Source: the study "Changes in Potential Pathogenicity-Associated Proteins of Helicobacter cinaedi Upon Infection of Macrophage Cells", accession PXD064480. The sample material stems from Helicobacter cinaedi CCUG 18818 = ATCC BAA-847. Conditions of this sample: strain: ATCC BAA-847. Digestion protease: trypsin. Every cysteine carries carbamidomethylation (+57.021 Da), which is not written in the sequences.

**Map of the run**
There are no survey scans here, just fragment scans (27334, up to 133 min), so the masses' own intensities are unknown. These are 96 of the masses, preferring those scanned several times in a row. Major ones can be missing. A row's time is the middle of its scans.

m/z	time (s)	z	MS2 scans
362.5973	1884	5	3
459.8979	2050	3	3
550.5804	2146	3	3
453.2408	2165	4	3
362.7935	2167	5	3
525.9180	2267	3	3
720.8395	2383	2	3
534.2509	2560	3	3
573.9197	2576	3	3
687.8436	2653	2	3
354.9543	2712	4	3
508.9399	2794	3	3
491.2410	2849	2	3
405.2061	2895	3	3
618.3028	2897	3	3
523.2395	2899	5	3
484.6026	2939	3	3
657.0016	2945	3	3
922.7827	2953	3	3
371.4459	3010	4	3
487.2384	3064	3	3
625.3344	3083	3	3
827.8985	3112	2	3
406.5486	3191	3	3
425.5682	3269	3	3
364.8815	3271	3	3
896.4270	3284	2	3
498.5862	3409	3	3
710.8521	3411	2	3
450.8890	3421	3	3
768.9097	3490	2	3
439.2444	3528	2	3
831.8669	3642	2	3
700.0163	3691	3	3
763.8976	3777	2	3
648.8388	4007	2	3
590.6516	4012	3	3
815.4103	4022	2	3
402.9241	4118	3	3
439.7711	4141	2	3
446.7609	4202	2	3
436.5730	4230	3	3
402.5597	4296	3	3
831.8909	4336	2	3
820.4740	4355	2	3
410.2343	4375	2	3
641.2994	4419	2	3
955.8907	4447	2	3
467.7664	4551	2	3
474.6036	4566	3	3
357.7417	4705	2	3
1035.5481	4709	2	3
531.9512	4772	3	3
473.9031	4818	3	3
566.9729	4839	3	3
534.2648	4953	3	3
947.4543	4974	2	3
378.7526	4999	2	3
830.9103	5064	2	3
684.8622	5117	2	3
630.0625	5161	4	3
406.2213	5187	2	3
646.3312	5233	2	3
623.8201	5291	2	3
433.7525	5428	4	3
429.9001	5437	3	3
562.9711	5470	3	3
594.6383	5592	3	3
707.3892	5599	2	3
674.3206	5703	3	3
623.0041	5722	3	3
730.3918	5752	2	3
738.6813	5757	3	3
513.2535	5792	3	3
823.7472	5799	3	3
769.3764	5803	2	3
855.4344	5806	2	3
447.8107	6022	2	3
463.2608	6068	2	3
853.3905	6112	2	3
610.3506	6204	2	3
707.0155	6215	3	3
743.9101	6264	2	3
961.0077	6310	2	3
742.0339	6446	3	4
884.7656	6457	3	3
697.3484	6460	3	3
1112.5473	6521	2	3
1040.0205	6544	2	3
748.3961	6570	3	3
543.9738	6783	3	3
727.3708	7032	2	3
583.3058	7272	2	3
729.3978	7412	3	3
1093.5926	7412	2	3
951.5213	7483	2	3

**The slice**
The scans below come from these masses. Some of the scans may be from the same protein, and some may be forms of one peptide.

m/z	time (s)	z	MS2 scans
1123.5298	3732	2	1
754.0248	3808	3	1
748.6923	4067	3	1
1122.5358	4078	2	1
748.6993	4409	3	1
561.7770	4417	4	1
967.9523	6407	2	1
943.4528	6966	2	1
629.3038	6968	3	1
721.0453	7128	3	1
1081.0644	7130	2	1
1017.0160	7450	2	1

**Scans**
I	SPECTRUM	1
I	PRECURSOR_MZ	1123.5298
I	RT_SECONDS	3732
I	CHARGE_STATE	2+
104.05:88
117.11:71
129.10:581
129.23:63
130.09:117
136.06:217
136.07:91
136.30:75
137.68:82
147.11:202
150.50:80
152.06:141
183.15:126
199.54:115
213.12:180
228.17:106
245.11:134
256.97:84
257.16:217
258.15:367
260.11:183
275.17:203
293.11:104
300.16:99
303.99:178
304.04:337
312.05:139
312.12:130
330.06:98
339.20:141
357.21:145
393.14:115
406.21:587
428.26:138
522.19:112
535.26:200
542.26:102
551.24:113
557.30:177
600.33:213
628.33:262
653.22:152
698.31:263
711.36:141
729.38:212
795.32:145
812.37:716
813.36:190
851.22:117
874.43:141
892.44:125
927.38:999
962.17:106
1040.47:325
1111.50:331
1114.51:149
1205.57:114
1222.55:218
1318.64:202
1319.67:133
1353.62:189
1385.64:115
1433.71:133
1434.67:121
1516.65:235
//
Candidate sequences:
#1 KVEAEATYNQALN[Deamidated]NYEMQK isolated at M+1 - 90%
Peaks accounted for: 927.38 (y7); 812.37 (y6); 406.21 (y3); 129.10 (y1-H2O); 258.15 (y2-NH3); 1111.50 (y9); 1040.47 (y8); 698.31 (y5); 628.33 (b6); 1516.65 (y12); 1222.55 (y10-NH3); 257.16 (y2-H2O); 729.38 (b7); 275.17 (y2); 1318.64 (b12); 147.11 (y1); 535.26 (y4); 1353.62 (y11); 260.11 (internal-MQ); 557.30 (b5); 1114.51 (precursor-NH3++); 357.21 (b3); 795.32 (y6-NH3); 874.43 (b8-H2O); 711.36 (b7-H2O); 339.20 (b3-H2O); 428.26 (b4); 1433.71 (b13); 892.44 (b8); 130.09 (y1-NH3); 393.14 (internal-N[Deamidated]NY); 1205.57 (b11); 228.17 (b2); 293.11 (internal-YE); 300.16 (internal-VEA); 136.07 (imm(Y)); 104.05 (imm(M))

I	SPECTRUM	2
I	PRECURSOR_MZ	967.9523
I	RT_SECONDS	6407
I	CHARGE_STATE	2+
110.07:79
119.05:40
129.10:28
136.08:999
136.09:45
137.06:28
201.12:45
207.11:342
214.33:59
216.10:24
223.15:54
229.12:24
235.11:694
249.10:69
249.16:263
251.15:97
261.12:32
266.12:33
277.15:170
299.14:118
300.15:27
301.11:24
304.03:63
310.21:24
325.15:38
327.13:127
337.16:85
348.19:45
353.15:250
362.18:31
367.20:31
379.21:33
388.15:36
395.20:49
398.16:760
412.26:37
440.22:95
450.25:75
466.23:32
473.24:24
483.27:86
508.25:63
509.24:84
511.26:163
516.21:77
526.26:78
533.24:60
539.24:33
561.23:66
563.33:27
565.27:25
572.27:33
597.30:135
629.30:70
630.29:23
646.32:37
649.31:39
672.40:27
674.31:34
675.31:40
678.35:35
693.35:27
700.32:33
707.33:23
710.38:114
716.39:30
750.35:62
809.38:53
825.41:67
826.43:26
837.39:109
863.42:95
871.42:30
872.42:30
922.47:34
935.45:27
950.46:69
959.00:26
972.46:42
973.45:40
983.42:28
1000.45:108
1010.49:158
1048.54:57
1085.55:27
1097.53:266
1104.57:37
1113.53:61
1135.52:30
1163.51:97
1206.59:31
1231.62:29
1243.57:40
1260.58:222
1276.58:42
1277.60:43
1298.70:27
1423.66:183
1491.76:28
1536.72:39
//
Candidate sequences:
#1 AYYIYYSGQDLAQHIE isolated at M+1 - 99%
Peaks accounted for: 136.08 (imm(Y)); 235.11 (b2); 207.11 (a2); 1097.53 (y10); 249.16 (internal-YI-CO); 1260.58 (y11); 1423.66 (y12); 277.15 (internal-YI); 511.26 (b4); 1010.49 (y9); 597.30 (y5); 327.13 (internal-YY); 299.14 (internal-YY-CO); 710.38 (y6); 837.39 (b6); 251.15 (internal-HI); 440.22 (internal-YYI); 337.16 (internal-AQH); 509.24 (y4-NH3); 110.07 (imm(H)); 526.26 (y4); 450.25 (internal-LAQH); 825.41 (y7); 508.25 (y4-H2O); 223.15 (internal-HI-CO); 201.12 (internal-DL-CO); 1243.57 (y11-NH3); 1536.72 (b13); 388.15 (internal-SGQD); 266.12 (internal-QH); 693.35 (y6-NH3); 229.12 (internal-DL); 301.11 (internal-GQD)

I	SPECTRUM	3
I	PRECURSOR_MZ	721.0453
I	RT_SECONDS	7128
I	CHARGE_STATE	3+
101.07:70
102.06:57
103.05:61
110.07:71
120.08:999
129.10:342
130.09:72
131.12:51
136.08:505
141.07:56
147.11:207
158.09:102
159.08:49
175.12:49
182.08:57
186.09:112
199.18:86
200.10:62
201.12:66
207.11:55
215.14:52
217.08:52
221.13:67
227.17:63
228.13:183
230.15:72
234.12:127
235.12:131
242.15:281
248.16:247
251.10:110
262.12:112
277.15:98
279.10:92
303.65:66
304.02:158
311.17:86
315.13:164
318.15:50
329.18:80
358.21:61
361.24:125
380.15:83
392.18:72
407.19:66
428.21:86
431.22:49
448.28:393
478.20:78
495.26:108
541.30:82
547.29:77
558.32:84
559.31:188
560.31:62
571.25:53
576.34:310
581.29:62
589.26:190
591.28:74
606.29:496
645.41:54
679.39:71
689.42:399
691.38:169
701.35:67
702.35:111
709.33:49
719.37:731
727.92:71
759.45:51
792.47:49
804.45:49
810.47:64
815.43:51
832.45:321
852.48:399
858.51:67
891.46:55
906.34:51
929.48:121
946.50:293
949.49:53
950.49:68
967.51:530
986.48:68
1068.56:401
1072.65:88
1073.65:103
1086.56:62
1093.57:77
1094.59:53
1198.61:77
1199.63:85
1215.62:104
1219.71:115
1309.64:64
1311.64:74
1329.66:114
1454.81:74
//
Candidate sequences:
#1 KYDAQILNFTDYLQSLTK - 99%
Peaks accounted for: 120.08 (imm(F)); 719.37 (b6); 967.51 (y8); 136.08 (imm(Y)); 606.29 (b5); 1068.56 (y9); 689.42 (y6); 852.48 (y7); 448.28 (y4); 129.10 (y1-H2O); 832.45 (b7); 576.34 (y5); 946.50 (b8); 242.15 (internal-QI); 248.16 (y2); 147.11 (y1); 589.26 (b5-NH3); 559.31 (y5-NH3); 228.13 (internal-LN); 315.13 (internal-DAQ); 234.12 (internal-NF-CO); 361.24 (y3); 929.48 (b8-NH3); 1329.66 (y11); 262.12 (internal-NF); 702.35 (b6-NH3); 251.10 (internal-YD-CO); 1215.62 (y10); 277.15 (internal-YL); 279.10 (internal-YD); 311.17 (internal-LQS-H2O); 428.21 (internal-DAQI); 199.18 (internal-IL-CO); 558.32 (y5-H2O); 380.15 (internal-TDY); 329.18 (internal-LQS); 478.20 (internal-YDAQ); 1198.61 (y10-NH3); 1093.57 (b9); 547.29 (b9++); 1311.64 (y11-H2O); 230.15 (y2-H2O); 392.18 (internal-DYL); 130.09 (y1-NH3); 101.07 (imm(Q)); 950.49 (y8-NH3); 701.35 (b6-H2O); 201.12 (internal-SL); 407.19 (b3); 303.65 (b5++); 1309.64 (b11); 227.17 (internal-IL); 200.10 (internal-AQ); 949.49 (y8-H2O); 215.14 (internal-LT); 217.08 (internal-TD); 815.43 (b7-NH3)

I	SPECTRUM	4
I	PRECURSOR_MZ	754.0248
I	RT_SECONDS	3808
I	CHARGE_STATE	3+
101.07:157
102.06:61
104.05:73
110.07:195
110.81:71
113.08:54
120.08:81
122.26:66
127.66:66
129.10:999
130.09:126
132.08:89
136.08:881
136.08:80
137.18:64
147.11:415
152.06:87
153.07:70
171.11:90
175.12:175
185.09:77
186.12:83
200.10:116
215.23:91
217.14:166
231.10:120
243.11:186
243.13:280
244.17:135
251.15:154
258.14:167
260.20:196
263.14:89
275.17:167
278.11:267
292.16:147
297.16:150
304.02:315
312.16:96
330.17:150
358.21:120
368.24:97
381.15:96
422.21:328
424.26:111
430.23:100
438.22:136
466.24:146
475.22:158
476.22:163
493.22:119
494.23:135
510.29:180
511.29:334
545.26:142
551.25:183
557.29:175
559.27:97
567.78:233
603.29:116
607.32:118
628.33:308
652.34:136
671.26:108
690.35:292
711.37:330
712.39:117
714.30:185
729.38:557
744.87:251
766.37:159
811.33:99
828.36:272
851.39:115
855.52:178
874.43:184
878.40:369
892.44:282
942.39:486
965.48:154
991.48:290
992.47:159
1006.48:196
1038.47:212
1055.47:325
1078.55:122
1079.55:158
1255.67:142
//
Candidate sequences:
#1 KVEAEATYNQALNNYEM[Oxidation]QK - 99%
Peaks accounted for: 129.10 (y1-H2O); 136.08 (imm(Y)); 729.38 (b7); 942.39 (y7); 147.11 (y1); 878.40 (y7-CH4SO); 711.37 (b7-H2O); 422.21 (y3); 1055.47 (y8); 628.33 (b6); 991.48 (y8-CH4SO); 892.44 (b8); 828.36 (y6); 567.78 (b10++); 1006.48 (b9); 874.43 (b8-H2O); 551.25 (y4); 557.29 (b5); 258.14 (y2-NH3); 275.17 (y2); 101.07 (imm(Q)); 130.09 (y1-NH3); 358.21 (y3-CH4SO); 603.29 (b11++); 811.33 (y6-NH3); 559.27 (b10-NH3++); 104.05 (imm(M)); 102.06 (imm(E))

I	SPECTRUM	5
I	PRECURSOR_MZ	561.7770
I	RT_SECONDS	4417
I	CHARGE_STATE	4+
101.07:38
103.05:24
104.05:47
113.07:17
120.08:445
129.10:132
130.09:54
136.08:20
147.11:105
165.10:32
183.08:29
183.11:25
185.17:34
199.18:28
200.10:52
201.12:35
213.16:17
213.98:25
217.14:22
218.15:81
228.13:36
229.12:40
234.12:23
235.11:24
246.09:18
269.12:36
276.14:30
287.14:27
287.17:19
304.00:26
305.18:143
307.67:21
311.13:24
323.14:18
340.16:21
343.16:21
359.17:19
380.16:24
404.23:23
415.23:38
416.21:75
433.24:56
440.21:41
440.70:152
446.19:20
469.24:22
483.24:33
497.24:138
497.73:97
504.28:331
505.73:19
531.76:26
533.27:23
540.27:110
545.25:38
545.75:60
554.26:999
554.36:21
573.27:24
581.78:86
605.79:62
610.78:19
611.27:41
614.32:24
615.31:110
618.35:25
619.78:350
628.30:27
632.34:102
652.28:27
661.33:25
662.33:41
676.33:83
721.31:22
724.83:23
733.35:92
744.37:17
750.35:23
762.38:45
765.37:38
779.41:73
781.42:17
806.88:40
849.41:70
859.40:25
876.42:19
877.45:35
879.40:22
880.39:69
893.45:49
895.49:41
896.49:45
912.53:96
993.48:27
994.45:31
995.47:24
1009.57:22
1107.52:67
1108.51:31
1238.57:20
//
Candidate sequences:
#1 LDENRHDLNMLNFQAQSAK - 99%
Peaks accounted for: 554.26 (b9++); 120.08 (imm(F)); 619.78 (b10++); 504.28 (y5); 440.70 (b7++); 305.18 (y3); 497.24 (b8++); 129.10 (y1-H2O); 615.31 (y6-NH3); 147.11 (y1); 632.34 (y6); 733.35 (b12++); 676.33 (b11++); 218.15 (y2); 416.21 (y4-NH3); 779.41 (y7); 880.39 (b7); 1107.52 (b9); 545.75 (b9-NH3++); 433.24 (y4); 130.09 (y1-NH3); 200.10 (internal-QA); 893.45 (y8); 104.05 (imm(M)); 762.38 (y7-NH3); 611.27 (b5-NH3); 229.12 (b2); 806.88 (b13++); 101.07 (imm(Q)); 765.37 (b6); 415.23 (y4-H2O); 545.25 (b9-H2O++); 269.12 (internal-AQS-H2O); 228.13 (internal-LN); 201.12 (a2); 276.14 (internal-FQ); 628.30 (b5); 287.14 (internal-AQS); 993.48 (b8); 614.32 (y6-H2O); 724.83 (b12-NH3++); 307.67 (y6-H2O++); 343.16 (internal-DLN); 1238.57 (b10); 359.17 (internal-LNM); 876.42 (y8-NH3); 610.78 (b10-H2O++); 287.17 (y3-H2O); 246.09 (internal-NM)

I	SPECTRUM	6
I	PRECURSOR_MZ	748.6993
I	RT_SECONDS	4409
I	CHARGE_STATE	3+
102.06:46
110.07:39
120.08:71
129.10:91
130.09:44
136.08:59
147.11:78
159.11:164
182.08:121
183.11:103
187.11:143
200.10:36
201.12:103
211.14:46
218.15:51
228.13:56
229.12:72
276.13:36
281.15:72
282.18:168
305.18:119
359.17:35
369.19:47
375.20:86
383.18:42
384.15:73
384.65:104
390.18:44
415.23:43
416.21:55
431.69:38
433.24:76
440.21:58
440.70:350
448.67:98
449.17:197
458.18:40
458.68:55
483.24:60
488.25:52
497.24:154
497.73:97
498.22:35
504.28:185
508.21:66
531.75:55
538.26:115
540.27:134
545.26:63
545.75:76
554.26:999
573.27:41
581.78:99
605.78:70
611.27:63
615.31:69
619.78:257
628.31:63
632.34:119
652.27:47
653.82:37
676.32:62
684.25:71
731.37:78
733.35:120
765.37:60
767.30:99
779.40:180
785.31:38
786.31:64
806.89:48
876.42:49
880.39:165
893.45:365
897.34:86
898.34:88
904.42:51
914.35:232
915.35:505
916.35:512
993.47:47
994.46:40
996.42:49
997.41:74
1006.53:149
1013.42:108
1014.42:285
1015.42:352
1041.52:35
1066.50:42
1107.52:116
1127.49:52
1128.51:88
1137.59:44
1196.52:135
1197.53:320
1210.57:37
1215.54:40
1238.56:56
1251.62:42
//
The same neutral mass as scan 5, at another charge and at about the same time. Shared peaks include scan 5's y1, y2, y3, y4, y5, y6, y7 and y8.
Candidate sequences:
#1 LDENRHDLNMLNFQAQSAK - 99%
Peaks accounted for: 554.26 (b9++); 893.45 (y8); 440.70 (b7++); 619.78 (b10++); 504.28 (y5); 779.40 (y7); 880.39 (b7); 497.24 (b8++); 1006.53 (y9); 733.35 (b12++); 632.34 (y6); 305.18 (y3); 1107.52 (b9); 201.12 (a2); 129.10 (y1-H2O); 375.20 (internal-LNF); 147.11 (y1); 545.75 (b9-NH3++); 433.24 (y4); 229.12 (b2); 120.08 (imm(F)); 615.31 (y6-NH3); 611.27 (b5-NH3); 545.26 (b9-H2O++); 628.31 (b5); 676.32 (b11++); 765.37 (b6); 1238.56 (b10); 228.13 (internal-LN); 416.21 (y4-NH3); 218.15 (y2); 876.42 (y8-NH3); 806.89 (b13++); 993.47 (b8); 102.06 (imm(E)); 390.18 (internal-NFQ); 130.09 (y1-NH3); 415.23 (y4-H2O); 1251.62 (y11); 383.18 (b6++); 110.07 (imm(H)); 431.69 (b7-H2O++); 1210.57 (a10); 200.10 (internal-QA); 276.13 (internal-FQ); 359.17 (internal-LNM)

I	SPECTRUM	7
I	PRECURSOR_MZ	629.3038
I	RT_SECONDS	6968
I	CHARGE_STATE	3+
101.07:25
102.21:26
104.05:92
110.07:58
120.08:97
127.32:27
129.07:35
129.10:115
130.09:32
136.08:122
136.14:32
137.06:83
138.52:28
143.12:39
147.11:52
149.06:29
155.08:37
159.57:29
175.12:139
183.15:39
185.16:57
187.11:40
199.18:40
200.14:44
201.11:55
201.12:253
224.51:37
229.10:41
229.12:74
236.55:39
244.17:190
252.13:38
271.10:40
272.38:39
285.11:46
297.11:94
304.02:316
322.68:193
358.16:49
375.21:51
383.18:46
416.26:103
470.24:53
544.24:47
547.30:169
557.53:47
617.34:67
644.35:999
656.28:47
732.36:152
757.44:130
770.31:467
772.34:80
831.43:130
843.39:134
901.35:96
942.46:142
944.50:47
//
Candidate sequences:
#1 DLPPGMSANDMLPMIQR - 90%
Peaks accounted for: 644.35 (y5); 201.12 (a2); 322.68 (y5++); 547.30 (y4); 175.12 (y1); 757.44 (y6); 416.26 (y3); 104.05 (imm(M)); 229.12 (b2); 470.24 (internal-PMIQ); 383.18 (internal-PPGM); 252.13 (internal-PPG); 101.07 (imm(Q))

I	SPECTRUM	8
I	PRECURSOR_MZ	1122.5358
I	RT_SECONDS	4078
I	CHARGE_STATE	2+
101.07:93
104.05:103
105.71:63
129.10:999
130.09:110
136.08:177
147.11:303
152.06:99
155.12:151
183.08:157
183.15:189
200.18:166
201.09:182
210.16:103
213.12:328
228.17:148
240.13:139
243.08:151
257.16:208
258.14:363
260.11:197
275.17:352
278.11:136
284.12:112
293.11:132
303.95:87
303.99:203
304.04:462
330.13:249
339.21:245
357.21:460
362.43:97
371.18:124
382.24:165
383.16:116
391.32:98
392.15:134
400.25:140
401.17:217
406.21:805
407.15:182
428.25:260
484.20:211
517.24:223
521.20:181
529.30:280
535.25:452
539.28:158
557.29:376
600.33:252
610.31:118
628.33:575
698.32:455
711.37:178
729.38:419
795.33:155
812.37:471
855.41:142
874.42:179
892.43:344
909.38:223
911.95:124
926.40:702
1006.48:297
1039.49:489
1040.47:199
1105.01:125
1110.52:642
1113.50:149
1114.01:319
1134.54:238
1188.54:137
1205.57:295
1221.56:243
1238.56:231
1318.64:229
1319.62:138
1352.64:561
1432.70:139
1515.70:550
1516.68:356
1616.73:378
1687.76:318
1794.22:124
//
Compared with scan 4, this peptide measures about 16.00 Da lighter. Shared peaks include scan 4's b5, b6, b7, b8, b9, y1 and y2. Shifted by that mass: that scan's y3 to 406.21, y4 to 535.25, y6 to 812.37, y7 to 926.40, y8 to 1039.49.
Candidate sequences:
#1 KVEAEATYNQALNNYEMQK - 99%
Peaks accounted for: 129.10 (y1-H2O); 406.21 (y3); 926.40 (y7); 1110.52 (y9); 628.33 (b6); 1352.64 (y11); 1515.70 (y12); 1039.49 (y8); 812.37 (y6); 357.21 (b3); 698.32 (y5); 535.25 (y4); 729.38 (b7); 1616.73 (y13); 557.29 (b5); 258.14 (y2-NH3); 275.17 (y2); 892.43 (b8); 1114.01 (precursor-NH3++); 1687.76 (y14); 147.11 (y1); 1006.48 (b9); 1205.57 (b11); 529.30 (a5); 428.25 (b4); 600.33 (a6); 339.21 (b3-H2O); 1221.56 (y10-NH3); 1134.54 (b10); 1238.56 (y10); 1318.64 (b12); 517.24 (y4-H2O); 909.38 (y7-NH3); 401.17 (internal-EAEA); 257.16 (y2-H2O); 1040.47 (b18-H2O++); 260.11 (internal-MQ); 201.09 (internal-EA); 407.15 (internal-NYE); 521.20 (internal-NNYE); 874.42 (b8-H2O); 711.37 (b7-H2O); 136.08 (imm(Y)); 200.18 (a2); 539.28 (b5-H2O); 183.08 (internal-EA-H2O); 795.33 (y6-NH3); 228.17 (b2); 855.41 (b15++); 400.25 (a4); 1432.70 (b13); 1188.54 (b11-NH3); 392.15 (internal-NNY); 293.11 (internal-YE); 610.31 (b6-H2O); 130.09 (y1-NH3); 210.16 (b2-H2O); 104.05 (imm(M)); 101.07 (imm(Q))

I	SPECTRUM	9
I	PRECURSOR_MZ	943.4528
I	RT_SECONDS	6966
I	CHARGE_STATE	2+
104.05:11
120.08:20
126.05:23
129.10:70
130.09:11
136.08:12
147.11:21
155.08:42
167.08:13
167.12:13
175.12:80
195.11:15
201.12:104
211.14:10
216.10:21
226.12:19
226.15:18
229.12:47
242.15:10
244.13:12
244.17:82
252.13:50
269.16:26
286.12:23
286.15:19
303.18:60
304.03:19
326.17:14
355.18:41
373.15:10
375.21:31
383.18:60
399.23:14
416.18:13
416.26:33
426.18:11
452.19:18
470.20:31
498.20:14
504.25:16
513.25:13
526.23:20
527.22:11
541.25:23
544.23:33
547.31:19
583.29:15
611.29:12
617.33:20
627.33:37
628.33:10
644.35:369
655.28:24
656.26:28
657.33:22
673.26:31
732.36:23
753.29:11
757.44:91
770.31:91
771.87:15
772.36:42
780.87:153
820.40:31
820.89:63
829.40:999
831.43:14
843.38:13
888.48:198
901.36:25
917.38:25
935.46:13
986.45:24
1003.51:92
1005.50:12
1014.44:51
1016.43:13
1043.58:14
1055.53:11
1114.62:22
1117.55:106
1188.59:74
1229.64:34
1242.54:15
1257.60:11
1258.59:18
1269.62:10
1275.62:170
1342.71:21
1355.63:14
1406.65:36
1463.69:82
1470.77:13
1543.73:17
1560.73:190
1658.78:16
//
The same neutral mass as scan 7, in a different charge state and at about the same time. The peaks in common include scan 7's b2, y1, y3, y4, y5 and y6.
Candidate sequences:
#1 DLPPGMSANDMLPMIQR - 99%
Peaks accounted for: 829.40 (y15++); 644.35 (y5); 888.48 (y7); 1560.73 (y14); 1275.62 (y11); 780.87 (y14++); 1117.55 (y9); 201.12 (a2); 1003.51 (y8); 757.44 (y6); 1463.69 (y13); 175.12 (y1); 1188.59 (y10); 820.89 (y15-NH3++); 303.18 (y2); 383.18 (internal-PPGM); 252.13 (internal-PPG); 229.12 (b2); 772.36 (y14-NH3++); 155.08 (internal-PG); 627.33 (y5-NH3); 1406.65 (y12); 416.26 (y3); 470.20 (internal-PPGMS); 820.40 (y15-H2O++); 547.31 (y4); 286.15 (y2-NH3); 1258.59 (y11-NH3); 1242.54 (b12); 583.29 (a6); 195.11 (internal-PP); 771.87 (y14-H2O++); 326.17 (b3); 167.12 (internal-PP-CO); 611.29 (b6); 1257.60 (y11-H2O); 104.05 (imm(M)); 242.15 (internal-IQ); 211.14 (internal-LP); 373.15 (internal-PGMS)

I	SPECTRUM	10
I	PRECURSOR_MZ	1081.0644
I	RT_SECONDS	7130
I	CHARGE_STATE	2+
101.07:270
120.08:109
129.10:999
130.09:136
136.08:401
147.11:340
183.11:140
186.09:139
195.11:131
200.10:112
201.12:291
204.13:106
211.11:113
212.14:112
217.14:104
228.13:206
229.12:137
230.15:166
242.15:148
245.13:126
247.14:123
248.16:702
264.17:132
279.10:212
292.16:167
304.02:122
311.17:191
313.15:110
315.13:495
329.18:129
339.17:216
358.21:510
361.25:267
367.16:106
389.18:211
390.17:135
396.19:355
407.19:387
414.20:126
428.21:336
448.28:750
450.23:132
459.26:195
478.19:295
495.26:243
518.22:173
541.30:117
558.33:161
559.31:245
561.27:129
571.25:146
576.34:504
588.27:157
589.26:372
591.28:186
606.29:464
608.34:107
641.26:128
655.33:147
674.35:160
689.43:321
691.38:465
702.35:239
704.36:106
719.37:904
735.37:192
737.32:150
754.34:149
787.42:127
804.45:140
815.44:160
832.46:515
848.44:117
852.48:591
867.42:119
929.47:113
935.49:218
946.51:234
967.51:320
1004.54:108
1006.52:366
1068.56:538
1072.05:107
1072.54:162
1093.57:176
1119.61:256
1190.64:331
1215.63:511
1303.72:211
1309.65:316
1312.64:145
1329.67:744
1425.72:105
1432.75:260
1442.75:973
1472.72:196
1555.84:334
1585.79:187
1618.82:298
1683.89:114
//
The same neutral mass as scan 3, in a different charge state and at about the same time. Recurring here: that scan's y4, y5, y6, y7, y8, y9, y10 and y11.
Candidate sequences:
#1 KYDAQILNFTDYLQSLTK - 99%
Peaks accounted for: 129.10 (y1-H2O); 1442.75 (y12); 719.37 (b6); 448.28 (y4); 1329.67 (y11); 248.16 (y2); 852.48 (y7); 1068.56 (y9); 832.46 (b7); 1215.63 (y10); 576.34 (y5); 315.13 (internal-DAQ); 691.38 (a6); 606.29 (b5); 136.08 (imm(Y)); 407.19 (b3); 589.26 (b5-NH3); 147.11 (y1); 428.21 (internal-DAQI); 1555.84 (y13); 689.43 (y6); 967.51 (y8); 1309.65 (b11); 478.19 (internal-YDAQ); 201.12 (internal-SL); 101.07 (imm(Q)); 361.25 (y3); 559.31 (y5-NH3); 702.35 (b6-NH3); 946.51 (b8); 935.49 (y16++); 279.10 (internal-YD); 389.18 (b3-H2O); 228.13 (internal-LN); 1472.72 (b12); 311.17 (internal-LQS-H2O); 1585.79 (b13); 1093.57 (b9); 292.16 (b2); 230.15 (y2-H2O); 1072.54 (precursor-NH3++); 558.33 (y5-H2O); 815.44 (b7-NH3); 242.15 (internal-QI); 655.33 (b11++); 1312.64 (y11-NH3); 183.11 (internal-SL-H2O); 130.09 (y1-NH3); 390.17 (b3-NH3); 264.17 (a2); 329.18 (internal-LQS); 1683.89 (y14); 929.47 (b8-NH3); 200.10 (internal-AQ); 120.08 (imm(F)); 1072.05 (precursor-H2O++); 1425.72 (y12-NH3)

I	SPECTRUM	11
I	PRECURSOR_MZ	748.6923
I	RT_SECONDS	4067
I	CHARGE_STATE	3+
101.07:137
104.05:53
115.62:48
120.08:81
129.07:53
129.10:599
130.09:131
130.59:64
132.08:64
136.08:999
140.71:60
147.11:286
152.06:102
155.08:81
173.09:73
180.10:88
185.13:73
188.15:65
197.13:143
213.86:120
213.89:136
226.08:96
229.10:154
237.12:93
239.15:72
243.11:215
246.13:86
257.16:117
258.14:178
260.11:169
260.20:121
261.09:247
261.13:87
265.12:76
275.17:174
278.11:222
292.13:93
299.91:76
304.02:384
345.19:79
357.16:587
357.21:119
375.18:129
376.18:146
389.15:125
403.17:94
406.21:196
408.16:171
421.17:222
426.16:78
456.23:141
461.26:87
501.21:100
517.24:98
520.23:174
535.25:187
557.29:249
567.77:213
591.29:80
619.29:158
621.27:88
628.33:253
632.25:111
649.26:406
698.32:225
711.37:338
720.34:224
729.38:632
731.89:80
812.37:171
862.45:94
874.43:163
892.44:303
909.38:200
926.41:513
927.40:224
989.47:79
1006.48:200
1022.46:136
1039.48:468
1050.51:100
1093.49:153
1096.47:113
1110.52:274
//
The same neutral mass as scan 8, at another charge and at about the same time. Shared peaks include scan 8's y2, y3, y4, y5, y6, y7, y8 and y9.
Candidate sequences:
#1 KVEAEATYNQALNNYEMQK - 99%
Peaks accounted for: 136.08 (imm(Y)); 729.38 (b7); 129.10 (y1-H2O); 926.41 (y7); 1039.48 (y8); 711.37 (b7-H2O); 892.44 (b8); 147.11 (y1); 1110.52 (y9); 628.33 (b6); 557.29 (b5); 261.09 (internal-EM); 698.32 (y5); 278.11 (internal-YN); 243.11 (internal-NQ); 567.77 (b10++); 909.38 (y7-NH3); 1006.48 (b9); 406.21 (y3); 535.25 (y4); 258.14 (y2-NH3); 275.17 (y2); 812.37 (y6); 260.11 (internal-MQ); 874.43 (b8-H2O); 1093.49 (y9-NH3); 101.07 (imm(Q)); 1022.46 (y8-NH3); 130.09 (y1-NH3); 389.15 (internal-EMQ); 357.21 (b3); 257.16 (y2-H2O); 517.24 (y4-H2O); 237.12 (internal-TY-CO); 155.08 (internal-AT-H2O); 989.47 (b9-NH3); 265.12 (internal-TY); 185.13 (internal-AL); 173.09 (internal-AT); 104.05 (imm(M))

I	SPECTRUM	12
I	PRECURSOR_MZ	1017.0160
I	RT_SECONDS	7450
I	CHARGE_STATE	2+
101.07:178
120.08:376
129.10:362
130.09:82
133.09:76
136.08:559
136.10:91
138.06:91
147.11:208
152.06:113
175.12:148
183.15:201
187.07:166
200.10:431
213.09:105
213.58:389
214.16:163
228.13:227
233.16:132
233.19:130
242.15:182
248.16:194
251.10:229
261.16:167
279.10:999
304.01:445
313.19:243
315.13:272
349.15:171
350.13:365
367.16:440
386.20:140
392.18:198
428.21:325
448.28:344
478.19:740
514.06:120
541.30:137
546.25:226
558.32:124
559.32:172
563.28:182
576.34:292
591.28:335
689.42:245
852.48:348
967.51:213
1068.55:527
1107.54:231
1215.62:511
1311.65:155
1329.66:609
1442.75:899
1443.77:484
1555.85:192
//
Compared with scan 3, this peptide measures about 128.10 Da lighter. Shared peaks include scan 3's y4, y5, y6, y7, y8, y9, y10 and y11. Moved by the same mass: scan 3's b3 to 279.10 (b2 here), b5 to 478.19 (b4 here), b6 to 591.28 (b5 here).
Candidate sequences:
#1 YDAQILNFTDYLQSLTK - 99%
Peaks accounted for: 279.10 (b2); 1442.75 (y12); 478.19 (b4); 1329.66 (y11); 136.08 (imm(Y)); 1068.55 (y9); 1215.62 (y10); 200.10 (internal-AQ); 120.08 (imm(F)); 350.13 (b3); 129.10 (y1-H2O); 852.48 (y7); 448.28 (y4); 591.28 (b5); 428.21 (internal-DAQI); 576.34 (y5); 315.13 (internal-DAQ); 689.42 (y6); 313.19 (internal-AQI); 251.10 (a2); 228.13 (internal-LN); 967.51 (y8); 147.11 (y1); 392.18 (internal-DYL); 248.16 (y2); 1555.85 (y13); 563.28 (a5); 242.15 (internal-QI); 101.07 (imm(Q)); 559.32 (y5-NH3); 187.07 (internal-DA); 214.16 (internal-QI-CO); 1311.65 (y11-H2O); 558.32 (y5-H2O); 130.09 (y1-NH3)

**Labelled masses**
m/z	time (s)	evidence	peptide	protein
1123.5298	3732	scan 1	KVEAEATYNQALN[Deamidated]NYEMQK isolated at M+1	tolC
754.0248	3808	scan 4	KVEAEATYNQALNNYEM[Oxidation]QK	tolC
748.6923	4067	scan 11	KVEAEATYNQALNNYEMQK	tolC
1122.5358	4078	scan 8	KVEAEATYNQALNNYEMQK	tolC
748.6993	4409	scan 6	LDENRHDLNMLNFQAQSAK	tolC
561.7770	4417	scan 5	LDENRHDLNMLNFQAQSAK	tolC
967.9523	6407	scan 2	AYYIYYSGQDLAQHIE isolated at M+1	tolC
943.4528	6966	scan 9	DLPPGMSANDMLPMIQR	tolC
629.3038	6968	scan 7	DLPPGMSANDMLPMIQR	tolC
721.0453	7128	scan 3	KYDAQILNFTDYLQSLTK	tolC
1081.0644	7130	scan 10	KYDAQILNFTDYLQSLTK	tolC
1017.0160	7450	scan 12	YDAQILNFTDYLQSLTK	tolC

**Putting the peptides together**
- Scans 1, 2, 3, 4, 5, 6, 7, 8, 9, 10, 11 and 12: 6 peptides of Outer membrane efflux protein (tolC, A0AAI8MLS8). These scans cover residues 267-285, 319-335 and 420-472 of its 472 residues.